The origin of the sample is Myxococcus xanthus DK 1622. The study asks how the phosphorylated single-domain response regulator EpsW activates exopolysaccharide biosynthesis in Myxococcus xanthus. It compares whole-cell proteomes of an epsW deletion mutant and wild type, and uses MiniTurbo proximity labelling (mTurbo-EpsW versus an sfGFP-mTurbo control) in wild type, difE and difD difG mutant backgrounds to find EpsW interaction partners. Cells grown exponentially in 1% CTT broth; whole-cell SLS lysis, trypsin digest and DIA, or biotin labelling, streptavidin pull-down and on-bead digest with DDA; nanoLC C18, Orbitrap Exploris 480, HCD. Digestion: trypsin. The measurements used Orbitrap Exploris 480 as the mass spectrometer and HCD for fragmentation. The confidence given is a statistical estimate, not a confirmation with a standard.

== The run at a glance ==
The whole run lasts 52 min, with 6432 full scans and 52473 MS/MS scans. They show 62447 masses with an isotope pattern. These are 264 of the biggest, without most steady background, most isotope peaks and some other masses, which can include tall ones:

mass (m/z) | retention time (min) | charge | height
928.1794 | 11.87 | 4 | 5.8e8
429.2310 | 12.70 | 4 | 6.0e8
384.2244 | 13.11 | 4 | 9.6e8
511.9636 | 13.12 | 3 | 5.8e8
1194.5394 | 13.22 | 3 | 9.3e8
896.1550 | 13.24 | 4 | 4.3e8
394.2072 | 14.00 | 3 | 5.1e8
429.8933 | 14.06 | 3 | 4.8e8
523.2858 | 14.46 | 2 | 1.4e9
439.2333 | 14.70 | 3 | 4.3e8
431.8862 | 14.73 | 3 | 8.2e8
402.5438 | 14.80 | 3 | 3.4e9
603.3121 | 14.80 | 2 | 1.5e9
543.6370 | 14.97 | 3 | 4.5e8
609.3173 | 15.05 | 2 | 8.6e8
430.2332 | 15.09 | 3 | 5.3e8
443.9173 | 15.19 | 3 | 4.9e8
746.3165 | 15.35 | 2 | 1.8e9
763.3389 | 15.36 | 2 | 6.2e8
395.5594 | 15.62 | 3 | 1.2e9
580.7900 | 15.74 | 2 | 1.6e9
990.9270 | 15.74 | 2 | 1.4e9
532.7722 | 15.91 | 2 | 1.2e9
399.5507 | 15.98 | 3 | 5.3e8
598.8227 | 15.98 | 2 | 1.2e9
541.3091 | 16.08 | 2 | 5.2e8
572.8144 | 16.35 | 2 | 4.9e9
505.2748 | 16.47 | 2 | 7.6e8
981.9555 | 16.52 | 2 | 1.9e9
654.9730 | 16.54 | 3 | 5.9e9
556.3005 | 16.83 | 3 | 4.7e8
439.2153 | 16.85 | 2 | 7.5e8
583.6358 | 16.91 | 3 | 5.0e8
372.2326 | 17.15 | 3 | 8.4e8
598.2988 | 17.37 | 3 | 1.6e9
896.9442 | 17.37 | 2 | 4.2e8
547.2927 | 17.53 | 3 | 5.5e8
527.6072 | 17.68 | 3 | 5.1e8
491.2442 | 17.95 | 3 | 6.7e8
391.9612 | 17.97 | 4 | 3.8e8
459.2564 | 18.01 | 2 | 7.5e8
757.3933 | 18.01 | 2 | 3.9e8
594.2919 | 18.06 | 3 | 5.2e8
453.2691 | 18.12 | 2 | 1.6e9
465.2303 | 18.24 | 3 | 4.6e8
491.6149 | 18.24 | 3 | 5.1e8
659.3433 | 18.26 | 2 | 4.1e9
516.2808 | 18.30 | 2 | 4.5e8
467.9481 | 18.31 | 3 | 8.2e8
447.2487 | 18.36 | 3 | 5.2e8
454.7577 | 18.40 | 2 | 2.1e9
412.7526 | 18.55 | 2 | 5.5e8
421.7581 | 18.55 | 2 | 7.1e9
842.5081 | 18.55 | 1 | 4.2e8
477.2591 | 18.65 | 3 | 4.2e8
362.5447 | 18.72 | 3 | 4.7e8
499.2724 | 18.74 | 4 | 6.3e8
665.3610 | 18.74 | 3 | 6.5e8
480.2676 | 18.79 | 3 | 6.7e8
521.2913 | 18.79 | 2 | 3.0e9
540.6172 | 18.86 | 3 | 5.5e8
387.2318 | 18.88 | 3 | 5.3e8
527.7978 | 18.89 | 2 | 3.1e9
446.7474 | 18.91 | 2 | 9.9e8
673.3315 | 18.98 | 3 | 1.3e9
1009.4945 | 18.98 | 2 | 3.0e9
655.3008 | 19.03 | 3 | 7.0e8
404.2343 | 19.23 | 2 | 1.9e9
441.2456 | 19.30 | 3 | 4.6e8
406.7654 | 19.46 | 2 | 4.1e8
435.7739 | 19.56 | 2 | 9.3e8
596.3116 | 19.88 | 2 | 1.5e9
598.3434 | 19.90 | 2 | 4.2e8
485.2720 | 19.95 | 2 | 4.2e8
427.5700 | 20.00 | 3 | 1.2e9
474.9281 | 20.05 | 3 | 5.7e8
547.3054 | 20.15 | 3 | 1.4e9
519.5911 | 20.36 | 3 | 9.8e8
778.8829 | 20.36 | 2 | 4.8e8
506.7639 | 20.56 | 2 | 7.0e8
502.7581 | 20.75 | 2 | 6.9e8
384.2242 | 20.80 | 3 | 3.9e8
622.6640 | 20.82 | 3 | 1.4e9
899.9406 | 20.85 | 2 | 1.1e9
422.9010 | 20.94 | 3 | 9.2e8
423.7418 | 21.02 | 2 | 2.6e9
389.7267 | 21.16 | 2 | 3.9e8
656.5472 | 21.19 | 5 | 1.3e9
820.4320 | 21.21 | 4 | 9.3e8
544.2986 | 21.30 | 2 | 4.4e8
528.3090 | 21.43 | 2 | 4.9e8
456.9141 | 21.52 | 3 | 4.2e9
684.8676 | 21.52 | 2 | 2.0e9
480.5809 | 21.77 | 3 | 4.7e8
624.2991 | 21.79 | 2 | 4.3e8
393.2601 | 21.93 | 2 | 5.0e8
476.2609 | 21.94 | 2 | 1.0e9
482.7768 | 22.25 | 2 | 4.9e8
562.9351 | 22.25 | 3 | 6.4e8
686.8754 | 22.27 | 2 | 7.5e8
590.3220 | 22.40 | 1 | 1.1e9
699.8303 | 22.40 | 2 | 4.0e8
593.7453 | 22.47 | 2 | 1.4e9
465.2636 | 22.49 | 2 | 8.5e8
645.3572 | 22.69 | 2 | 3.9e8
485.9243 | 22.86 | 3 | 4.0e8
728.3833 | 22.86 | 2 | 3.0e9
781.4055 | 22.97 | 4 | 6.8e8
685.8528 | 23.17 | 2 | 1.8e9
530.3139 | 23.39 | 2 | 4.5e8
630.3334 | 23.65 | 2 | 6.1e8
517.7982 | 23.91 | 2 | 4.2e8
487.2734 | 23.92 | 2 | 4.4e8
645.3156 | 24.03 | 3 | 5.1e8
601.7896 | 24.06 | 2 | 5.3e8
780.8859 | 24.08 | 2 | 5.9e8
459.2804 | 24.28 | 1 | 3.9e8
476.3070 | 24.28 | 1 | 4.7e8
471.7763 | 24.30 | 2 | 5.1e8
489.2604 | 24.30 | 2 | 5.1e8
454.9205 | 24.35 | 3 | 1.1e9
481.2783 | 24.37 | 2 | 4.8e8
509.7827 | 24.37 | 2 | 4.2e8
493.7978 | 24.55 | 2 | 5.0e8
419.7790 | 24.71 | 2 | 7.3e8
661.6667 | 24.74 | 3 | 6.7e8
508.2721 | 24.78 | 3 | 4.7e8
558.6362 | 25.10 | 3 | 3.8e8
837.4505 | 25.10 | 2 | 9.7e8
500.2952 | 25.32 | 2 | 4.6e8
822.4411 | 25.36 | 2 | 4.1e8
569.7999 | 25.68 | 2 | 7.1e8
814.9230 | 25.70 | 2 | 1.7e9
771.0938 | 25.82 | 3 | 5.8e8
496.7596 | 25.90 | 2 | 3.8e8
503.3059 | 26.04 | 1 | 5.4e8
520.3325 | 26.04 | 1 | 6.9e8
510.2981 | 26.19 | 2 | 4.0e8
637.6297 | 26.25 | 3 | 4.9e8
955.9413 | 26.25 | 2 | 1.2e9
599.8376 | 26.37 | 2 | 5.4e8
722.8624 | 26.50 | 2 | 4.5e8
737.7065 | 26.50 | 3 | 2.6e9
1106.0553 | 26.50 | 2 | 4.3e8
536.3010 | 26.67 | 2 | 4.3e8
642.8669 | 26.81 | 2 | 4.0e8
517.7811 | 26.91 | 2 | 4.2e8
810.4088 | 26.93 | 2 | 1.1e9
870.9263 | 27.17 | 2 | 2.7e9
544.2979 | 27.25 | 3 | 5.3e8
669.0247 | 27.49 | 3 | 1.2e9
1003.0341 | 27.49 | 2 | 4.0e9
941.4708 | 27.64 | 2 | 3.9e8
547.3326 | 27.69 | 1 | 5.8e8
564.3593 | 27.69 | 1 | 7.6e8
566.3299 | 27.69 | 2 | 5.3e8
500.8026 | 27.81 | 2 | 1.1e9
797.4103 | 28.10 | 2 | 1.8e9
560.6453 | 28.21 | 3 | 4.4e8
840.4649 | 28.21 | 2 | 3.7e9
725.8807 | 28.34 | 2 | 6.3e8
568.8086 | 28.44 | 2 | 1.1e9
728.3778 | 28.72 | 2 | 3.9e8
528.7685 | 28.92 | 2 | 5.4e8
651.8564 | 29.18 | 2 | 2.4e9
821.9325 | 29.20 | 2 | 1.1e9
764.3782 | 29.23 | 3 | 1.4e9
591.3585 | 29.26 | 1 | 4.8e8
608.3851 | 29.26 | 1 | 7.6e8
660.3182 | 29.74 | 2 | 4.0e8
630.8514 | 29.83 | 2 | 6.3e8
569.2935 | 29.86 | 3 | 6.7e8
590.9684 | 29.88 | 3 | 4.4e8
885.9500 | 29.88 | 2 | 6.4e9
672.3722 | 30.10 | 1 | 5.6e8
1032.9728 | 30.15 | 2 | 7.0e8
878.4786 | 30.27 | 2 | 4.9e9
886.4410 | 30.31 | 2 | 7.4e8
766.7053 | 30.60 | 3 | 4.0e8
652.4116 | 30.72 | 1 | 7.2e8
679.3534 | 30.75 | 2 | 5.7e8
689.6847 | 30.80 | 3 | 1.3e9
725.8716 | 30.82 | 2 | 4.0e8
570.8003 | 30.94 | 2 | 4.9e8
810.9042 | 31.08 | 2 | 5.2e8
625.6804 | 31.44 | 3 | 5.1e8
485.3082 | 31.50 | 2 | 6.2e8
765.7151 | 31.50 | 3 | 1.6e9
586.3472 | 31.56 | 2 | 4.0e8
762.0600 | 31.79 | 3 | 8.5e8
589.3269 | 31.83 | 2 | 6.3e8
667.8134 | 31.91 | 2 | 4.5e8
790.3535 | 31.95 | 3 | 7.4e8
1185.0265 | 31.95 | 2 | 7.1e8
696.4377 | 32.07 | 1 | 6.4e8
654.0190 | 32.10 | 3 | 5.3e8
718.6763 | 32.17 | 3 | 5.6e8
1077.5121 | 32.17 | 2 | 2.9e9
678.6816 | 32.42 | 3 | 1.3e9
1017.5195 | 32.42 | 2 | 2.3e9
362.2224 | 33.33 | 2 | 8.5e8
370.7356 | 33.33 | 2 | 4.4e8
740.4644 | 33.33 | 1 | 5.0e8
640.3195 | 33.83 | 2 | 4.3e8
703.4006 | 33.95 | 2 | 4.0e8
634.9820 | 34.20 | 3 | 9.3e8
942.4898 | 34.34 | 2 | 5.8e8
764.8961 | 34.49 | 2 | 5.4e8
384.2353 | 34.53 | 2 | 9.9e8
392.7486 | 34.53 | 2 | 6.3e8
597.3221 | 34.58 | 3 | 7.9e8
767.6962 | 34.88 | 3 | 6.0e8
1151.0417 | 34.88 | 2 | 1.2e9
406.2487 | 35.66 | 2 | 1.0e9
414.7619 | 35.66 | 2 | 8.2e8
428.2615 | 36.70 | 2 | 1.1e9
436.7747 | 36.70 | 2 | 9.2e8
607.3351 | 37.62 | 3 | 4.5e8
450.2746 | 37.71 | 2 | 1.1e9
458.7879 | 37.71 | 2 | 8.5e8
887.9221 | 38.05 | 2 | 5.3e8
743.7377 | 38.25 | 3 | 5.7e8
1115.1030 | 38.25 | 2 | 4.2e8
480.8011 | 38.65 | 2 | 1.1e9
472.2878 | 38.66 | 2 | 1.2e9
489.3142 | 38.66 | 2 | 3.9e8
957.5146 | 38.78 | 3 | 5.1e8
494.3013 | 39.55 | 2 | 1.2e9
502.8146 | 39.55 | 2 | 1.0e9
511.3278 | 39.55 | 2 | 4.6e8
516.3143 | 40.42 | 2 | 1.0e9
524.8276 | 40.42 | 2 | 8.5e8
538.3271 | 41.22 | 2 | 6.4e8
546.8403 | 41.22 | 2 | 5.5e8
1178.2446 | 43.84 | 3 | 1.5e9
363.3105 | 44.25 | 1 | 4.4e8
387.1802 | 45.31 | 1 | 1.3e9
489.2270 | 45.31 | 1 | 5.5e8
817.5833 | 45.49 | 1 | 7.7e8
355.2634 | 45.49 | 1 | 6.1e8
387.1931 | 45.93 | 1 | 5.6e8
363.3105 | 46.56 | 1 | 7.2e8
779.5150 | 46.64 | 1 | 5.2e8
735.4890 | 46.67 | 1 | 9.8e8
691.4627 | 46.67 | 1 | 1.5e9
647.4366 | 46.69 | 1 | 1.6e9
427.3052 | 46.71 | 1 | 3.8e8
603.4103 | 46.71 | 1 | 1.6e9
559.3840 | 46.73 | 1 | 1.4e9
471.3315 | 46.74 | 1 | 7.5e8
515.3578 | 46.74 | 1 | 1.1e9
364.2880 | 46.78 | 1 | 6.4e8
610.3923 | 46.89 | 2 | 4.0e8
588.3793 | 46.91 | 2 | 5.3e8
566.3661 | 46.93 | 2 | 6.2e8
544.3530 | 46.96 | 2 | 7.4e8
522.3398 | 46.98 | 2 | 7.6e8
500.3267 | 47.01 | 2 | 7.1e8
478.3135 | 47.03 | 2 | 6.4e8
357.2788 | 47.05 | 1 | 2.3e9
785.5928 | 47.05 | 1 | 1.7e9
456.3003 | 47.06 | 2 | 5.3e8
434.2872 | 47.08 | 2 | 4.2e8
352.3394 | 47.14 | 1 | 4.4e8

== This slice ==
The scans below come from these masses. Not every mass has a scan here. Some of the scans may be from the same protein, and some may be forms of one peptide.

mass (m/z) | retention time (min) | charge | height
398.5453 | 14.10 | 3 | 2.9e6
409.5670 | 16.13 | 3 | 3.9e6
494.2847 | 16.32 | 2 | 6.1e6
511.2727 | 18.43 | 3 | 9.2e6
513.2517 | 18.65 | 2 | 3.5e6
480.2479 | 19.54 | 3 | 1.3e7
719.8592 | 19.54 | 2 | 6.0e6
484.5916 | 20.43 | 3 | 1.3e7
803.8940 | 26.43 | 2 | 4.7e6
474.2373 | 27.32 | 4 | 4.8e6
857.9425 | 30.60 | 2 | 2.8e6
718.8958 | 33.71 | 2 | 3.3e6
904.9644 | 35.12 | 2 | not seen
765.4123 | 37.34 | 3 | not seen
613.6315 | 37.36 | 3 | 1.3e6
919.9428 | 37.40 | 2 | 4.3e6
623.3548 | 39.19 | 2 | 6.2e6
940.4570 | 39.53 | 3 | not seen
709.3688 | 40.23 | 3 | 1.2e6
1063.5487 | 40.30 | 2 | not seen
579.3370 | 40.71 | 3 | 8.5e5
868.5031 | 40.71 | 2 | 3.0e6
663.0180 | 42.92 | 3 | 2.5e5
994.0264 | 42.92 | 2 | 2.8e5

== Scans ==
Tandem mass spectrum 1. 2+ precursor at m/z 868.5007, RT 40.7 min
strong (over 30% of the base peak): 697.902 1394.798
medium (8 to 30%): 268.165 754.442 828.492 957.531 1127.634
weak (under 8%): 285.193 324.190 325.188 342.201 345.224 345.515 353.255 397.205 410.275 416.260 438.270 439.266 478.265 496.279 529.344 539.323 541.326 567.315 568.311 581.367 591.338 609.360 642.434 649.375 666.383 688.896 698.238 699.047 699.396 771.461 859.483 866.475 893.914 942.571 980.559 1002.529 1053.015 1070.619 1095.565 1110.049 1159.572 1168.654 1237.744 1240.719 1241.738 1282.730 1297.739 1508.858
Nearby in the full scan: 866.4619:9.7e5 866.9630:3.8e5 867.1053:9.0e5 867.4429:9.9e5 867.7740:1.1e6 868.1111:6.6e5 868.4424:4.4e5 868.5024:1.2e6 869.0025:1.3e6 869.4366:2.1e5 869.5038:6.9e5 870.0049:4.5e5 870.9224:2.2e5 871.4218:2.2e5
Assignments:
| m/z | ion |
|---|---|
| 268.17 | int(LPG) |
| 324.19 | b3-H2O |
| 325.19 | int(PGLG) |
| 342.20 | b3 |
| 345.22 | y3 |
| 416.26 | y4 |
| 438.27 | int(PGLGL) |
| 478.27 | b5-H2O |
| 496.28 | b5 |
| 529.34 | y5 |
| 567.32 | int(PGLGLE) |
| 581.37 | a6 |
| 609.36 | b6 |
| 642.43 | y6 |
| 649.38 | y13++ |
| 666.38 | b7 |
| 688.90 | y14-H2O++ |
| 697.90 | y14++ |
| 754.44 | y15++ |
| 771.46 | y7 |
| 828.49 | y8 |
| 859.48 | parent-H2O++ |
| 957.53 | y9 |
| 1070.62 | y10 |
| 1127.63 | y11 |
| 1240.72 | y12 |
| 1297.74 | y13 |
| 1394.80 | y14 |
Shortlist:
1. EVLPGLGLEGELLAGIR: 0.99
Source protein: Desaturase (MXAN_2696, Q1D8W0)

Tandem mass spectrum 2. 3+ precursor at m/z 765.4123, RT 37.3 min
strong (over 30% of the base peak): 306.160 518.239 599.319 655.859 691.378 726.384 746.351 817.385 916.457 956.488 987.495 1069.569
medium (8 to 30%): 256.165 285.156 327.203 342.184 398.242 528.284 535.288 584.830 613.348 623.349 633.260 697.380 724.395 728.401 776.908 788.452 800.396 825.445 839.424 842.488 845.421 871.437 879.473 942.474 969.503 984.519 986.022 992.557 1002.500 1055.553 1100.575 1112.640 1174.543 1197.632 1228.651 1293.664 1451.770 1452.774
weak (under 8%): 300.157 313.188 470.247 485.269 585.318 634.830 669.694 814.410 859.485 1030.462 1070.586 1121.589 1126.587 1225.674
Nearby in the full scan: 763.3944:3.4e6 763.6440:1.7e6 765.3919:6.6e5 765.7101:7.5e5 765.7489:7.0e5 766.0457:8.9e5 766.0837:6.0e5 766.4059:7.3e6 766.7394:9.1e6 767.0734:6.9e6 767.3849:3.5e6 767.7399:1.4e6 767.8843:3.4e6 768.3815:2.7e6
Assignments:
| m/z | ion |
|---|---|
| 584.83 | y10++ |
| 613.35 | y11++ |
| 669.69 | y18+++ |
| 724.40 | b7-H2O |
| 726.38 | y13++ |
| 776.91 | y14++ |
| 825.45 | b8-H2O |
| 845.42 | y7 |
| 1069.57 | b10 |
| 1126.59 | b11 |
| 1225.67 | y11 |
| 1451.77 | y13 |
| 1452.77 | y13 iso1 |
Shortlist:
1. VSTPMLLTPEGPLIDSFHIAR: 0.90
Source protein: GST N-terminal domain-containing protein (MXAN_5252, Q1D1R9)
Likely also present: AAIAASKDPMIQLAVALDPDMR, 3+, precursor 766.40. Ions: b3 256.17, y2 306.16, b4 327.20, b5 398.24, y4 518.24, b8 728.40, y6 746.35, y7 817.39, y8 916.46, b10 956.49, y9 987.50, y10 1100.58, b12 1197.63

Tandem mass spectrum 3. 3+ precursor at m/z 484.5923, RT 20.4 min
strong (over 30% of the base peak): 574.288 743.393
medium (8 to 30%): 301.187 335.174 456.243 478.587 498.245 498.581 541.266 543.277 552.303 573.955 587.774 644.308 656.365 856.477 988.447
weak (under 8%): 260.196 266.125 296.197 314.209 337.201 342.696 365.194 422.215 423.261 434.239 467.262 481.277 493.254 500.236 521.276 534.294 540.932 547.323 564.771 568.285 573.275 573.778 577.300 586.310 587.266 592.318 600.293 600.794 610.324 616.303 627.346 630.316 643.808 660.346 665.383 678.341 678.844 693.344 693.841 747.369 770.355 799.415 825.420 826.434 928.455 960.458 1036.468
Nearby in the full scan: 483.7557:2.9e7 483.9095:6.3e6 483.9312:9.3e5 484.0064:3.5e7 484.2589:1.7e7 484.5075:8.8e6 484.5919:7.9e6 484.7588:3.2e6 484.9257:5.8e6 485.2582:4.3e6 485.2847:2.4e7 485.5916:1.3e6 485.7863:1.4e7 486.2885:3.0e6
Assignments:
| m/z | ion |
|---|---|
| 260.20 | y2 |
| 423.26 | y3 |
| 478.59 | parent-H2O+++ |
| 481.28 | b5-NH3 |
| 534.29 | y4-H2O |
| 552.30 | y4 |
| 577.30 | y9++ |
| 610.32 | b6-NH3 |
| 627.35 | b6 |
| 665.38 | y5 |
| 770.36 | b7-NH3 |
| 825.42 | y6 |
Shortlist:
1. QGLKAEC(+57.02)LEYIK: 0.99
Source protein: MbtH-like domain protein (MXAN_3118, Q1D7Q2)
Likely also present: IISLSPDPK, 2+, precursor 485.29. Ions: b3 314.21, y4 456.24, y5 543.28, y6 656.37, y7 743.39, y8 856.48

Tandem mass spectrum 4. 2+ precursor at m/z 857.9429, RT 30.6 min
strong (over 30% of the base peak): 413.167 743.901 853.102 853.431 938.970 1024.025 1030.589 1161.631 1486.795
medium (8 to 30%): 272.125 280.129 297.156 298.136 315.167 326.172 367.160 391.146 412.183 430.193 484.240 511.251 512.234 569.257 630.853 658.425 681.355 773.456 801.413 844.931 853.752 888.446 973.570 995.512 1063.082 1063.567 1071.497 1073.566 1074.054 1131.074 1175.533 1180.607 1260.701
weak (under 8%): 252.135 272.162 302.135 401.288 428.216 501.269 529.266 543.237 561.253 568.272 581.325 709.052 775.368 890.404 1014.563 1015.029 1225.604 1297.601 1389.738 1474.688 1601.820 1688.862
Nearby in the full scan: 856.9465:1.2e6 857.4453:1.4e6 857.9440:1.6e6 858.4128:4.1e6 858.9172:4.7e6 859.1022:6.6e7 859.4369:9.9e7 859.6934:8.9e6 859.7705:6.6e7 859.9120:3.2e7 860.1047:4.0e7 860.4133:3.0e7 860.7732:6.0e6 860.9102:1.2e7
Assignments: none
Shortlist: no peptide assigned

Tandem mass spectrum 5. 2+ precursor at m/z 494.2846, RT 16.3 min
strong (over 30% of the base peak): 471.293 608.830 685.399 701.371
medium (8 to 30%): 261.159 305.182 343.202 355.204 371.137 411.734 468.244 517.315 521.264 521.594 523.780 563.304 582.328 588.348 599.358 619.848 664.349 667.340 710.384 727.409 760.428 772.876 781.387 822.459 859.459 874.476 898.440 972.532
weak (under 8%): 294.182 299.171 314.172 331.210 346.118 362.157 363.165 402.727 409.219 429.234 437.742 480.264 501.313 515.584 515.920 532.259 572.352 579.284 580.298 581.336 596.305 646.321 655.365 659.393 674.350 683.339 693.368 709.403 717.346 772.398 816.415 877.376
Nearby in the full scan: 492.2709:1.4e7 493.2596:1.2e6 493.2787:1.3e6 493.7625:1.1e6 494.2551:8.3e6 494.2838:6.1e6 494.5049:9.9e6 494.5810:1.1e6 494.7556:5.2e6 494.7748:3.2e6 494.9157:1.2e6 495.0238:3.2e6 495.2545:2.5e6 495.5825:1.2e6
Assignments:
| m/z | ion |
|---|---|
| 261.16 | b2 |
| 429.23 | y8-NH3++ |
| 437.74 | y8++ |
| 471.29 | y5 |
| 582.33 | y6-NH3 |
| 710.38 | y7-NH3 |
| 727.41 | y7 |
| 874.48 | y8 |
Shortlist:
1. LFQQPGVAK: 0.98
Source protein: Oxidoreductase, short chain dehydrogenase/reductase family (MXAN_0923, Q1DDT9)
Likely also present: AIEVC(+57.02)GQGISHHPASVVGR, 4+, precursor 494.25. Ions: b3 314.17, y3 331.21, y6 588.35, y7 685.40, y8 822.46

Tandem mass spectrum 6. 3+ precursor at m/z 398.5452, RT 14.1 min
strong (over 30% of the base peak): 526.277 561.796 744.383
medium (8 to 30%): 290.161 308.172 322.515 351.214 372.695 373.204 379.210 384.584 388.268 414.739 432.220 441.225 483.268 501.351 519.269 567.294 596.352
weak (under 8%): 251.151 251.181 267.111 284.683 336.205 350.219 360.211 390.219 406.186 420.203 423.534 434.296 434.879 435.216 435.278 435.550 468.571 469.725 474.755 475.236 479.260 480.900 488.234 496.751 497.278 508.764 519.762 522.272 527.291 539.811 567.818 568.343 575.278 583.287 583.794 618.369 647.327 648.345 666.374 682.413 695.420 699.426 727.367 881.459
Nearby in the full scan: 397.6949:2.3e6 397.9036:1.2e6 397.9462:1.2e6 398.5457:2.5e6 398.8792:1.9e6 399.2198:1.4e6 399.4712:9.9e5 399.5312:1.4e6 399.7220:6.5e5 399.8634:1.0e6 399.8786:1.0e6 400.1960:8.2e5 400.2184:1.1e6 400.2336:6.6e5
Assignments:
| m/z | ion |
|---|---|
| 251.15 | int(IH) |
| 308.17 | int(GIH) |
| 372.70 | y6++ |
| 379.21 | int(AGIH) |
| 406.19 | y3 |
| 441.23 | y7++ |
| 519.27 | y4 |
| 526.28 | y9++ |
| 561.80 | y10++ |
| 647.33 | y5 |
| 744.38 | y6 |
Shortlist:
1. AAGIHPQLC(+57.02)AR: 0.99
Source protein: GST N-terminal domain-containing protein (MXAN_5252, Q1D1R9)

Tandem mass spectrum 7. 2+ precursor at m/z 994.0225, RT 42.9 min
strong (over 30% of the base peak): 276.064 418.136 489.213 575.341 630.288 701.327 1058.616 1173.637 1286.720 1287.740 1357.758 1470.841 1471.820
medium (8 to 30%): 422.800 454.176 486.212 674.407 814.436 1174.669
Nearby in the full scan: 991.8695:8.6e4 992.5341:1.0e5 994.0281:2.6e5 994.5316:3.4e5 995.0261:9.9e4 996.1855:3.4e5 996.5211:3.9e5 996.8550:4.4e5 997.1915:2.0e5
Assignments:
| m/z | ion |
|---|---|
| 276.06 | int(C(+57.02)D) |
| 418.14 | b4 |
| 575.34 | y5 |
| 630.29 | b6 |
| 674.41 | y6 |
| 701.33 | b7 |
| 1058.62 | y10 |
| 1173.64 | y11 |
| 1286.72 | y12 |
| 1357.76 | y13 |
| 1470.84 | y14 |
Shortlist:
1. AAC(+57.02)DVLALDGVDLVISDLK: 0.90
Source protein: Pilin regulatory protein PilR (pilR, Q1D0A2)

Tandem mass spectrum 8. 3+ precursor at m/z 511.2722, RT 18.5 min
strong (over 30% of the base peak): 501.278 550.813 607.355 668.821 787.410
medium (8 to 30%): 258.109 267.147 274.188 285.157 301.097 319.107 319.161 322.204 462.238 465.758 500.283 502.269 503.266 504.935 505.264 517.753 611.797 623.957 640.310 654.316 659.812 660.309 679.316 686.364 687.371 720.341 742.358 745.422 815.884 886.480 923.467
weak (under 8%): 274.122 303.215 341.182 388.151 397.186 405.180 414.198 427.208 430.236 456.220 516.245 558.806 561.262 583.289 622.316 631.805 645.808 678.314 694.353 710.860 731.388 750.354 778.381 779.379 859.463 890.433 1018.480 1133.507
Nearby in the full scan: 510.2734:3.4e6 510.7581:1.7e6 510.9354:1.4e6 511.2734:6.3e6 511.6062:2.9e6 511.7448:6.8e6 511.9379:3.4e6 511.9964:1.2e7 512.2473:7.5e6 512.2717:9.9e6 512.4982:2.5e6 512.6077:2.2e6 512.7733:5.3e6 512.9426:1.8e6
Assignments:
| m/z | ion |
|---|---|
| 301.10 | b3-H2O |
| 319.11 | b3 |
| 322.20 | y6++ |
| 465.76 | y9++ |
| 501.28 | y10++ |
| 505.26 | parent-H2O+++ |
| 550.81 | y11++ |
| 607.36 | y12++ |
| 687.37 | y13++ |
Shortlist:
1. ASC(+57.02)LVAATDAGALRR: 0.99
Source protein: Desaturase (MXAN_2696, Q1D8W0)
Likely also present: HVTWPEVR, 2+, precursor 512.27. Ions: y2 274.19, y4 500.28, y5 686.36, b6 750.35, y6 787.41, y7 886.48

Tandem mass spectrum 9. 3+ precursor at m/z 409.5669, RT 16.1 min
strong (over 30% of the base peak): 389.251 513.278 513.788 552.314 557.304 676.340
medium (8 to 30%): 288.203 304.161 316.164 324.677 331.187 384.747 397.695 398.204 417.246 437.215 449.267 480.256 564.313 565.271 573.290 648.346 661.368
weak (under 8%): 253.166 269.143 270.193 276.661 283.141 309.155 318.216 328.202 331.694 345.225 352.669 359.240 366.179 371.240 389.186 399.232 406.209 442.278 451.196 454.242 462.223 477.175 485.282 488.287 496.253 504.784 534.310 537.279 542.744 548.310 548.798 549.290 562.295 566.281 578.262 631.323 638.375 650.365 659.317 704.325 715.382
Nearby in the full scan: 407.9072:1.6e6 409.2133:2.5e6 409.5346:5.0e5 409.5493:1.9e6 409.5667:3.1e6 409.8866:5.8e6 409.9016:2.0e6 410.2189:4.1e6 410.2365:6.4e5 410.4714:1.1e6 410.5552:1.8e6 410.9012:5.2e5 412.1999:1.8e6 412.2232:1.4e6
Assignments:
| m/z | ion |
|---|---|
| 270.19 | y2-H2O |
| 288.20 | y2 |
| 328.20 | y6++ |
| 345.23 | y3 |
| 384.75 | y7++ |
| 442.28 | y4 |
| 449.27 | y8++ |
| 504.78 | y9-H2O++ |
| 513.79 | y9++ |
| 557.30 | y10++ |
| 638.38 | y6-NH3 |
Shortlist:
1. LSEELGRPGLR: 0.99
Source protein: Pilin regulatory protein PilR (pilR, Q1D0A2)
Likely also present: VHEAQPFLER, 3+, precursor 409.21. Ions: y2 304.16, b3 366.18, y3 417.25, b4 437.22, y4 564.31, b5 565.27, y5 661.37

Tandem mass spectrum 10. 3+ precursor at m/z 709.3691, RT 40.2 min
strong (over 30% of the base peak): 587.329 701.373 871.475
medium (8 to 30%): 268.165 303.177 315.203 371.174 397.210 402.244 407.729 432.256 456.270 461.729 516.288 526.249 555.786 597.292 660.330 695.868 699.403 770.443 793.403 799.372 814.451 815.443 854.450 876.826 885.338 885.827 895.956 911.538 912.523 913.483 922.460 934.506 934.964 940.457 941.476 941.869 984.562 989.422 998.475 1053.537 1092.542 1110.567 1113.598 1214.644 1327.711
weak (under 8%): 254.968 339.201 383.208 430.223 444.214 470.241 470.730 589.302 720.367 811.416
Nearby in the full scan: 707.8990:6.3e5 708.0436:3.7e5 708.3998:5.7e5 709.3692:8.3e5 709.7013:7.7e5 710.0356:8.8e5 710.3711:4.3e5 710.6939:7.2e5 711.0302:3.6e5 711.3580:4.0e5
Assignments:
| m/z | ion |
|---|---|
| 268.17 | int(PAV) |
| 303.18 | y2 |
| 371.17 | b4 |
| 397.21 | int(PAVE) |
| 402.24 | y3 |
| 407.73 | y7++ |
| 470.24 | b5 |
| 516.29 | y4 |
| 526.25 | int(PAVEE) |
| 587.33 | y5 |
| 701.37 | y6 |
| 799.37 | b8 |
| 814.45 | y7 |
| 854.45 | y8-NH3 |
| 871.48 | y8 |
| 984.56 | y9 |
| 1113.60 | y10 |
| 1214.64 | y11 |
Shortlist:
1. AMPAVEEALTELGLNANVQR: 0.99
Source protein: Desaturase (MXAN_2696, Q1D8W0)

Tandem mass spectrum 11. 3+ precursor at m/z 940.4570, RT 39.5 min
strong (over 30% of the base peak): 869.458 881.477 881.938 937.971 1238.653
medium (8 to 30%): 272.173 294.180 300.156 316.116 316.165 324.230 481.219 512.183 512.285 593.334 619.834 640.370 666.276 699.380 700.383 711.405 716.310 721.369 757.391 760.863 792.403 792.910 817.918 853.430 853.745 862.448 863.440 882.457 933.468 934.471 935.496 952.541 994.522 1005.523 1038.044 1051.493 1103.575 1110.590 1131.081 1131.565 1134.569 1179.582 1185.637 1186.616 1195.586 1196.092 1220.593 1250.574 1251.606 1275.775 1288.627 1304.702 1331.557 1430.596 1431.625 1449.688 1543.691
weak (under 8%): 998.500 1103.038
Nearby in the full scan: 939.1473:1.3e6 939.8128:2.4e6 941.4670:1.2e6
Assignments:
| m/z | ion |
|---|---|
| 294.18 | y2 |
| 300.16 | b3 |
| 512.29 | y4 |
| 760.86 | y15++ |
| 937.97 | y19++ |
| 994.52 | y20++ |
| 1038.04 | y21++ |
| 1051.49 | y9 |
| 1131.08 | y23++ |
| 1195.59 | y24++ |
| 1196.09 | y24++ iso1 |
| 1250.57 | y11 |
| 1251.61 | y25-NH3++ |
| 1288.63 | y26++ |
| 1449.69 | y14 |
Shortlist:
1. ELGEEGESLLGALAGAAAQHEASDAFFK picked at isotope +1: 0.90
Source protein: Desaturase (MXAN_2696, Q1D8W0)

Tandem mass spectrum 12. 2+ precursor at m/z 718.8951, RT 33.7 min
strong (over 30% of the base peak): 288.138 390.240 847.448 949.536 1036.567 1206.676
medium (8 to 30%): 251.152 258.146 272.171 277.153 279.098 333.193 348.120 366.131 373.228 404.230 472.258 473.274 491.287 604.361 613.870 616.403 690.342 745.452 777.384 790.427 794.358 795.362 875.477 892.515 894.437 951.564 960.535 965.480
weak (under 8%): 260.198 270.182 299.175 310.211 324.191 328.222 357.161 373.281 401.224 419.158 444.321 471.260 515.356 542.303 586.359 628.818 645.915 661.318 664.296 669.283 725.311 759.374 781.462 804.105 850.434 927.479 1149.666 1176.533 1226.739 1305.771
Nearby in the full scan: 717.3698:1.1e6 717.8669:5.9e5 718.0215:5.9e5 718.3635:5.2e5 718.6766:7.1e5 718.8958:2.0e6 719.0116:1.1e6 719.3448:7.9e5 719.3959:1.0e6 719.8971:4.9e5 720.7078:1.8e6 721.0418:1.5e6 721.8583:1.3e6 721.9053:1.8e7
Assignments:
| m/z | ion |
|---|---|
| 258.15 | int(GLS) |
| 260.20 | y2 |
| 270.18 | int(VGL) |
| 288.14 | b3 |
| 373.23 | y7++ |
| 373.28 | y3 |
| 401.22 | b4 |
| 444.32 | y4 |
| 515.36 | y5 |
| 616.40 | y6 |
| 745.45 | y7 |
| 892.52 | y8 |
| 949.54 | y9 |
| 1036.57 | y10 |
| 1149.67 | y11 |
| 1206.68 | y12 |
Shortlist:
1. MVGLSGFETAALIK: 0.99
Source protein: histidine kinase (asgD, Q1CWW4)
Likely also present: YDSAPATDGSGTALGWTVAWK, 3+, precursor 718.68. Ions: b2 279.10, y2 333.19, b3 366.13, y3 404.23, y6 790.43, y7 847.45, y8 960.54

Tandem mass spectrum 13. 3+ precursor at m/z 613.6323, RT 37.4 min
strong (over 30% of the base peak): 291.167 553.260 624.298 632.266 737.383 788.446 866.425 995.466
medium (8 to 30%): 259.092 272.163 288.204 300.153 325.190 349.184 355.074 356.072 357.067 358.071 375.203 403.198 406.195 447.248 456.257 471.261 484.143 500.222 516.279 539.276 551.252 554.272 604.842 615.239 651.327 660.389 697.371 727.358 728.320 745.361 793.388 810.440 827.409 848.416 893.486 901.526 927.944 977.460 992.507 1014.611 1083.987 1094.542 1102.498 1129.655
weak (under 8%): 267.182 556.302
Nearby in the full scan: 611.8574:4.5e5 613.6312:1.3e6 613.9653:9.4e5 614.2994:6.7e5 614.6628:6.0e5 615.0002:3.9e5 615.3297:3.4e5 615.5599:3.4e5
Assignments:
| m/z | ion |
|---|---|
| 259.09 | int(EE) |
| 291.17 | y3 |
| 403.20 | int(PTGF) |
| 406.20 | y4 |
| 516.28 | int(PTGFI) |
| 553.26 | y5 |
| 615.24 | b6-NH3 |
| 624.30 | y6 |
| 632.27 | b6 |
| 728.32 | b7-NH3 |
| 737.38 | y7 |
| 848.42 | y8-H2O |
| 866.43 | y8 |
| 977.46 | y9-H2O |
| 995.47 | y9 |
| 1094.54 | y10 |
| 1102.50 | b10 |
Shortlist:
1. DNPTGFIVEELAFDGSK: 0.99
Source protein: Desaturase (MXAN_2696, Q1D8W0)

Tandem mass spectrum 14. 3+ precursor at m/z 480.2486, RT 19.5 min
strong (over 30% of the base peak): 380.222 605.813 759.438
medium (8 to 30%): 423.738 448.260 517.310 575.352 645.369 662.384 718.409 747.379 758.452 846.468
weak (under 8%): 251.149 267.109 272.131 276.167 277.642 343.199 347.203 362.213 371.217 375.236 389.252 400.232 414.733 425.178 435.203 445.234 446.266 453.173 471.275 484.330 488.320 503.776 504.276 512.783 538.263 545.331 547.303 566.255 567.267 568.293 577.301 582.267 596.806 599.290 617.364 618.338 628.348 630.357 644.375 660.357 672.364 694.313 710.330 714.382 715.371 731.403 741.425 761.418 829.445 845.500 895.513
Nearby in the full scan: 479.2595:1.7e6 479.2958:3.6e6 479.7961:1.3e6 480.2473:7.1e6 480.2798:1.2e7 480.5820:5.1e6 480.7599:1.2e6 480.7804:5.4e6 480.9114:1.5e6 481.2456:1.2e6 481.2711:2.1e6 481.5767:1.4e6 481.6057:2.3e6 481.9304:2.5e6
Assignments:
| m/z | ion |
|---|---|
| 276.17 | y2 |
| 343.20 | int(GLAT) |
| 347.20 | y3 |
| 371.22 | y7-NH3++ |
| 448.26 | y8++ |
| 453.17 | int(GEEH) |
| 503.78 | y9-H2O++ |
| 504.28 | y9-H2O++ iso1 |
| 512.78 | y9++ |
| 517.31 | y5 |
| 568.29 | y10-H2O++ |
| 577.30 | y10++ |
| 596.81 | y11-H2O++ |
| 605.81 | y11++ |
| 628.35 | y6-NH3 |
| 645.37 | y6 |
| 741.43 | y7-NH3 |
| 758.45 | y7 |
| 895.51 | y8 |
Shortlist:
1. DLGEEHLQGLATR: 0.99
Source protein: Desaturase (MXAN_2696, Q1D8W0)

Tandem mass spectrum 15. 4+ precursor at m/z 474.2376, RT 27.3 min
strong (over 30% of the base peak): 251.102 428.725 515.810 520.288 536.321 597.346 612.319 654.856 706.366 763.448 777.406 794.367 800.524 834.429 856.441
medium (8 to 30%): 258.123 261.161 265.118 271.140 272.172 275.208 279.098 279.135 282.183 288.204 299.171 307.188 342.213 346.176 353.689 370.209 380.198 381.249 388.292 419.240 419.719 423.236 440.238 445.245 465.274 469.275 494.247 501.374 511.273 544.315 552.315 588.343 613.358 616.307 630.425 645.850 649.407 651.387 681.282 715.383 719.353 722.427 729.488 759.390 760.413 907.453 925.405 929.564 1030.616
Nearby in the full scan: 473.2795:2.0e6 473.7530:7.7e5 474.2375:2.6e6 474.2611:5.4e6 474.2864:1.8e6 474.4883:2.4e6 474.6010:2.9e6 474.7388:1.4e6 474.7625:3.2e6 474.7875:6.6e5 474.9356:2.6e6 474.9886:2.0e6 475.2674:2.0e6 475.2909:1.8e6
Assignments:
| m/z | ion |
|---|---|
| 380.20 | y6++ |
| 419.72 | y7-H2O++ |
| 428.73 | y7++ |
| 440.24 | y3 |
| 494.25 | y8++ |
| 511.27 | y4 |
| 612.32 | y5 |
| 759.39 | y6 |
| 794.37 | b7 |
| 856.44 | y7 |
| 907.45 | b8 |
Shortlist:
1. IDEHLDALMPFTAQHR: 0.90
Source protein: Desaturase (MXAN_2696, Q1D8W0)
Likely also present: IDYTEAVEILKK, 3+, precursor 474.60. Ions: y2 275.21, y3 388.29, y4 501.37, y6 729.49, y7 800.52, y8 929.56, y9 1030.62

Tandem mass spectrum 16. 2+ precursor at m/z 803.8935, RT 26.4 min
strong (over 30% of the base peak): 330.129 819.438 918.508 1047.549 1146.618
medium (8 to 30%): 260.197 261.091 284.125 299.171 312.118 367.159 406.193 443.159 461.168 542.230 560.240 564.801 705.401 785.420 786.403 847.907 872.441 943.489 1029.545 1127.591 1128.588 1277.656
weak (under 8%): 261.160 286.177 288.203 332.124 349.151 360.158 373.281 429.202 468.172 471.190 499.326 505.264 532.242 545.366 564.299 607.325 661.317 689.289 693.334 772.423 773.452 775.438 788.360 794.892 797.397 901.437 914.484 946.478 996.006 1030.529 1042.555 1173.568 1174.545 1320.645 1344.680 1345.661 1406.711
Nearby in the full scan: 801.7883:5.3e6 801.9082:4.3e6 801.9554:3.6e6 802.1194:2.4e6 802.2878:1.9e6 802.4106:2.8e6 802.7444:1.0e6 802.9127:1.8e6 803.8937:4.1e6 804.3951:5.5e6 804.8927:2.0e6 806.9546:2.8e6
Assignments:
| m/z | ion |
|---|---|
| 260.20 | y2 |
| 261.09 | int(EM) |
| 286.18 | int(TAL) |
| 312.12 | b3-H2O |
| 330.13 | b3 |
| 360.16 | int(EMV) |
| 373.28 | y3 |
| 443.16 | b4-H2O |
| 461.17 | b4 |
| 532.24 | a5 |
| 542.23 | b5-H2O |
| 545.37 | y5 |
| 560.24 | b5 |
| 564.80 | y10-H2O++ |
| 689.29 | b6 |
| 705.40 | y6 |
| 788.36 | b7 |
| 794.89 | parent-H2O++ |
| 819.44 | y7 |
| 918.51 | y8 |
| 1029.55 | y9-H2O |
| 1030.53 | y9-NH3 |
| 1047.55 | y9 |
| 1146.62 | y10 |
| 1277.66 | y11 |
| 1406.71 | y12 |
Shortlist:
1. EAEMVEVNC(+57.02)TALLK: 0.99
Source protein: Oxidoreductase, short chain dehydrogenase/reductase family (MXAN_0923, Q1DDT9)

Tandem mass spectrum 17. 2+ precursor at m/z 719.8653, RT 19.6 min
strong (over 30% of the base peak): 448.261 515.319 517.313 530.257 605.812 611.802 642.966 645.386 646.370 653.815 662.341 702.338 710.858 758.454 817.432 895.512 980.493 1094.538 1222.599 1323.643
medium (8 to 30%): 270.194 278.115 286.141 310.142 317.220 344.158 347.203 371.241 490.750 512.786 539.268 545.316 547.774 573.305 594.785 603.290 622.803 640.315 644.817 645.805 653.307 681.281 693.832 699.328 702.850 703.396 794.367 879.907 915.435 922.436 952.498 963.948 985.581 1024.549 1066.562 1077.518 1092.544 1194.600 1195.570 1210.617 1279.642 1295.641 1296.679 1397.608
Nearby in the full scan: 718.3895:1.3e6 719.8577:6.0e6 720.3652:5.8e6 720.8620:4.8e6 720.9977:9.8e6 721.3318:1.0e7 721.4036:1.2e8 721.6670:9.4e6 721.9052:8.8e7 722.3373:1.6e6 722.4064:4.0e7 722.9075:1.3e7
Same neutral mass as scan 14, at another charge and at about the same time. Shared peaks include scan 14's y3, y5, y7, y8, y8++, y9++ and y11++.
Assignments:
| m/z | ion |
|---|---|
| 286.14 | b3 |
| 347.20 | y3 |
| 448.26 | y8++ |
| 512.79 | y9++ |
| 517.31 | y5 |
| 605.81 | y11++ |
| 681.28 | b6 |
| 710.86 | parent-H2O++ |
| 758.45 | y7 |
| 794.37 | b7 |
| 895.51 | y8 |
| 922.44 | b8 |
| 1024.55 | y9 |
| 1092.54 | b10 |
| 1210.62 | y11 |
Shortlist:
1. DLGEEHLQGLATR: 0.99
Source protein: Desaturase (MXAN_2696, Q1D8W0)

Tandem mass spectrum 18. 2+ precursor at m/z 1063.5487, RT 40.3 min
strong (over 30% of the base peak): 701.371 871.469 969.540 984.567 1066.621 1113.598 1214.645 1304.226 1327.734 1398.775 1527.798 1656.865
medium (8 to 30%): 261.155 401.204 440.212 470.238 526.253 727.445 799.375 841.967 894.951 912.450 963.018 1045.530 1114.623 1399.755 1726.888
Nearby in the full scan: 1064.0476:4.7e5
Same neutral mass as scan 10, in a different charge state and at about the same time. The peaks in common include that scan's b5, b8, y6, y8, y9, y10 and y11.
Assignments:
| m/z | ion |
|---|---|
| 401.20 | int(TELG) |
| 470.24 | b5 |
| 526.25 | int(PAVEE) |
| 701.37 | y6 |
| 799.38 | b8 |
| 871.47 | y8 |
| 912.45 | b9 |
| 984.57 | y9 |
| 1113.60 | y10 |
| 1214.65 | y11 |
| 1327.73 | y12 |
| 1398.78 | y13 |
| 1527.80 | y14 |
| 1656.87 | y15 |
Shortlist:
1. AMPAVEEALTELGLNANVQR: 0.90
Source protein: Desaturase (MXAN_2696, Q1D8W0)

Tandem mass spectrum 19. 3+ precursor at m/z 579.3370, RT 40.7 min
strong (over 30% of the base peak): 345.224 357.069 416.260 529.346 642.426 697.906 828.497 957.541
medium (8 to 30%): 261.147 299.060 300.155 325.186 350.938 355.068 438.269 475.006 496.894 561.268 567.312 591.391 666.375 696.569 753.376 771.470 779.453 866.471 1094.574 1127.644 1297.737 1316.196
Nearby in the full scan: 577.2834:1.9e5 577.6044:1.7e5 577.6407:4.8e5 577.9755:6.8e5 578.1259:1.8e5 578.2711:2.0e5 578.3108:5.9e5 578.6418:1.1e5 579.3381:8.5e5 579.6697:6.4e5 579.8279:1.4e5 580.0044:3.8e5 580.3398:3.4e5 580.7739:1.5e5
Same neutral mass as scan 1, in a different charge state and at about the same time. The peaks in common include that scan's y5, y6, y7, y8, y9, y11, y13 and y14++.
Assignments:
| m/z | ion |
|---|---|
| 300.16 | int(GLE) |
| 325.19 | int(PGLG) |
| 345.22 | y3 |
| 416.26 | y4 |
| 438.27 | int(PGLGL) |
| 529.35 | y5 |
| 567.31 | int(PGLGLE) |
| 642.43 | y6 |
| 666.38 | b7 |
| 697.91 | y14++ |
| 771.47 | y7 |
| 779.45 | b8 |
| 828.50 | y8 |
| 957.54 | y9 |
| 1094.57 | b11 |
| 1127.64 | y11 |
| 1297.74 | y13 |
Shortlist:
1. EVLPGLGLEGELLAGIR: 0.99
Source protein: Desaturase (MXAN_2696, Q1D8W0)

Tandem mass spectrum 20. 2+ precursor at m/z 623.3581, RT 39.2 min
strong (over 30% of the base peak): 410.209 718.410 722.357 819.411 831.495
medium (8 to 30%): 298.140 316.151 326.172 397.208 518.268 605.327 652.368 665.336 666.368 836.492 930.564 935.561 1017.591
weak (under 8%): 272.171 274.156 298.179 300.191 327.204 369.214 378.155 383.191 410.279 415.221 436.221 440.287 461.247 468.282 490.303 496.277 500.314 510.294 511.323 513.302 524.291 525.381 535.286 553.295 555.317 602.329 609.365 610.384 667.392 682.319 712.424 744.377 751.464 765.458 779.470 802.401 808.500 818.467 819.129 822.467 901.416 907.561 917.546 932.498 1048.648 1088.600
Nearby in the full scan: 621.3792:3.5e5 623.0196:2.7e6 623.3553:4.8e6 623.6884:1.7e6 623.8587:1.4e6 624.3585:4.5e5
Assignments:
| m/z | ion |
|---|---|
| 298.14 | b3-H2O |
| 300.19 | int(LSV) |
| 316.15 | b3 |
| 397.21 | b4-H2O |
| 415.22 | b4 |
| 490.30 | y4 |
| 510.29 | b5-H2O |
| 605.33 | y5 |
| 718.41 | y6 |
| 831.50 | y7 |
| 930.56 | y8 |
| 1017.59 | y9 |
Shortlist:
1. DLSVLLDTITR: 0.99
Source protein: histidine kinase (asgD, Q1CWW4)
Likely also present: LGLPEVGLGVIPGFGGTQR, 3+, precursor 623.02. Ions: y4 461.25, y5 518.27, b6 609.37, y6 665.34, y7 722.36, b8 779.47, y8 819.41, b9 836.49, y9 932.50, b10 935.56, b11 1048.65

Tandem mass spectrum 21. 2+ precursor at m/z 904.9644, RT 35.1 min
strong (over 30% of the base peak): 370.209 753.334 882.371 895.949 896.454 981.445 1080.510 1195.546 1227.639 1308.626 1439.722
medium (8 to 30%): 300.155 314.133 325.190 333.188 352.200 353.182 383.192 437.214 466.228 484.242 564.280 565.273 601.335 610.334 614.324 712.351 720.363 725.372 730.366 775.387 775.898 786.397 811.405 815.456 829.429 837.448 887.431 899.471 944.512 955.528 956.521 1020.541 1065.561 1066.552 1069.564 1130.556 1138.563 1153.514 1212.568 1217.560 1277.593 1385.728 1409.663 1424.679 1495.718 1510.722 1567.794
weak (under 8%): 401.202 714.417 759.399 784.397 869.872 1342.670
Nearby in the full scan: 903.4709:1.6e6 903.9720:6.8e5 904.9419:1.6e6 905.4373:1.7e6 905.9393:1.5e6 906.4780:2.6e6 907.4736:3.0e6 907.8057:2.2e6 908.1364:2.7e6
Assignments: none
Shortlist: unassigned
Some peaks fit a peptide that may have been co-isolated: GLETTLDVVEGMQFDR, 2+, precursor 905.44. Ions: b3 300.16, b4 401.20, y3 437.21, y4 565.27, b7 730.37, y6 753.33, b8 829.43, y7 882.37, y8 981.45, y9 1080.51, y10 1195.55, y11 1308.63, y13 1510.72

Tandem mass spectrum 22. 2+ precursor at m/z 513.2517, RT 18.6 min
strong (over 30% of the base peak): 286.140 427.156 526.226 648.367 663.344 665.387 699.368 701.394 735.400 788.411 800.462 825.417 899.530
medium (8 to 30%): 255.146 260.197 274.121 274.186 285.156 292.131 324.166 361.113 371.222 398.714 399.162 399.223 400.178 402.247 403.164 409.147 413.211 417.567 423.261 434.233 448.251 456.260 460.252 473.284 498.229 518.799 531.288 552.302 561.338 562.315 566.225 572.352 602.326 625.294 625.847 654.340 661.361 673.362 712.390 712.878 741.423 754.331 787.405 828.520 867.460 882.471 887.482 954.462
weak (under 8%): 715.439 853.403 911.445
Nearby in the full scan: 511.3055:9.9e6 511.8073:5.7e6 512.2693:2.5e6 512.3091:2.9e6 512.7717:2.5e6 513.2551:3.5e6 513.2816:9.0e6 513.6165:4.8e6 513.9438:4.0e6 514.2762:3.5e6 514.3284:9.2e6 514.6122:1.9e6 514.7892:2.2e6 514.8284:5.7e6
Against scan 3, the neutral mass is about 426.27 Da lighter. Recurring here: scan 3's y2, y3, y4, y5 and y6.
Assignments:
| m/z | ion |
|---|---|
| 260.20 | y2 |
| 361.11 | b3 |
| 413.21 | y6++ |
| 423.26 | y3 |
| 552.30 | y4 |
| 665.39 | y5 |
| 825.42 | y6 |
| 954.46 | y7 |
Shortlist:
1. AEC(+57.02)LEYIK: 0.99
Source protein: MbtH-like domain protein (MXAN_3118, Q1D7Q2)
Likely also present: LVSDSHVVEVAVQR, 3+, precursor 513.28. Ions: y3 402.25, y4 473.28, y5 572.35, y6 701.39, y7 800.46, y8 899.53

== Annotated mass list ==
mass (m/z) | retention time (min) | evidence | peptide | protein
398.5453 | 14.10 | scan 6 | AAGIHPQLC(+57.02)AR | GST N-terminal domain-containing protein (Q1D1R9)
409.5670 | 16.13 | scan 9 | LSEELGRPGLR | pilR
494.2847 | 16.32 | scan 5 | LFQQPGVAK | Oxidoreductase, short chain dehydrogenase/reductase family (Q1DDT9)
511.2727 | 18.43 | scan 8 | ASC(+57.02)LVAATDAGALRR | Desaturase (Q1D8W0)
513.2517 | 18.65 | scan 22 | AEC(+57.02)LEYIK | MbtH-like domain protein (Q1D7Q2)
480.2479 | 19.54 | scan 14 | DLGEEHLQGLATR | Desaturase (Q1D8W0)
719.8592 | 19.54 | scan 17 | DLGEEHLQGLATR | Desaturase (Q1D8W0)
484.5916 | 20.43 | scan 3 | QGLKAEC(+57.02)LEYIK | MbtH-like domain protein (Q1D7Q2)
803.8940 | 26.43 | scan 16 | EAEMVEVNC(+57.02)TALLK | Oxidoreductase, short chain dehydrogenase/reductase family (Q1DDT9)
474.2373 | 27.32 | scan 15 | IDEHLDALMPFTAQHR | Desaturase (Q1D8W0)
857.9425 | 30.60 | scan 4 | unknown | -
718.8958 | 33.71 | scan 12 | MVGLSGFETAALIK | asgD
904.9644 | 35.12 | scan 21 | unknown | -
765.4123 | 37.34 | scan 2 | VSTPMLLTPEGPLIDSFHIAR | GST N-terminal domain-containing protein (Q1D1R9)
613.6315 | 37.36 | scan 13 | DNPTGFIVEELAFDGSK | Desaturase (Q1D8W0)
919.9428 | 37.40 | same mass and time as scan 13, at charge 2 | DNPTGFIVEELAFDGSK | Desaturase (Q1D8W0)
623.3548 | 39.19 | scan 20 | DLSVLLDTITR | asgD
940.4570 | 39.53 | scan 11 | ELGEEGESLLGALAGAAAQHEASDAFFK picked at isotope +1 | Desaturase (Q1D8W0)
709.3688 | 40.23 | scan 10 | AMPAVEEALTELGLNANVQR | Desaturase (Q1D8W0)
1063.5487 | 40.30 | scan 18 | AMPAVEEALTELGLNANVQR | Desaturase (Q1D8W0)
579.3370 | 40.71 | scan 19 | EVLPGLGLEGELLAGIR | Desaturase (Q1D8W0)
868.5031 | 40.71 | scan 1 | EVLPGLGLEGELLAGIR | Desaturase (Q1D8W0)
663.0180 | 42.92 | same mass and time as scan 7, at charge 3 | AAC(+57.02)DVLALDGVDLVISDLK | pilR
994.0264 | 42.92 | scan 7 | AAC(+57.02)DVLALDGVDLVISDLK | pilR

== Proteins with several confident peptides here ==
- Scans 1, 8, 10, 11, 13, 14, 15, 17, 18 and 19: 7 peptides of Desaturase (MXAN_2696, Q1D8W0). These scans cover residues 92-111, 145-172, 273-289, 304-318, 413-441 and 493-509 of its 526 residues.
- Scans 2 and 6: 2 peptides of GST N-terminal domain-containing protein (MXAN_5252, Q1D1R9). These scans cover residues 53-73 and 218-228 of its 255 residues.
- Scans 3 and 22: 2 peptides of MbtH-like domain protein (MXAN_3118, Q1D7Q2). These scans cover residues 40-51 of its 71 residues.
- Scans 5 and 16: 2 peptides of Oxidoreductase, short chain dehydrogenase/reductase family (MXAN_0923, Q1DDT9). These scans cover residues 105-118 and 201-209 of its 260 residues.
- Scans 7 and 9: 2 peptides of Pilin regulatory protein PilR (pilR, Q1D0A2). These scans cover residues 47-65 and 340-350 of its 478 residues.
- Scans 12 and 20: 2 peptides of histidine kinase (asgD, Q1CWW4). These scans cover residues 105-118 and 396-406 of its 773 residues.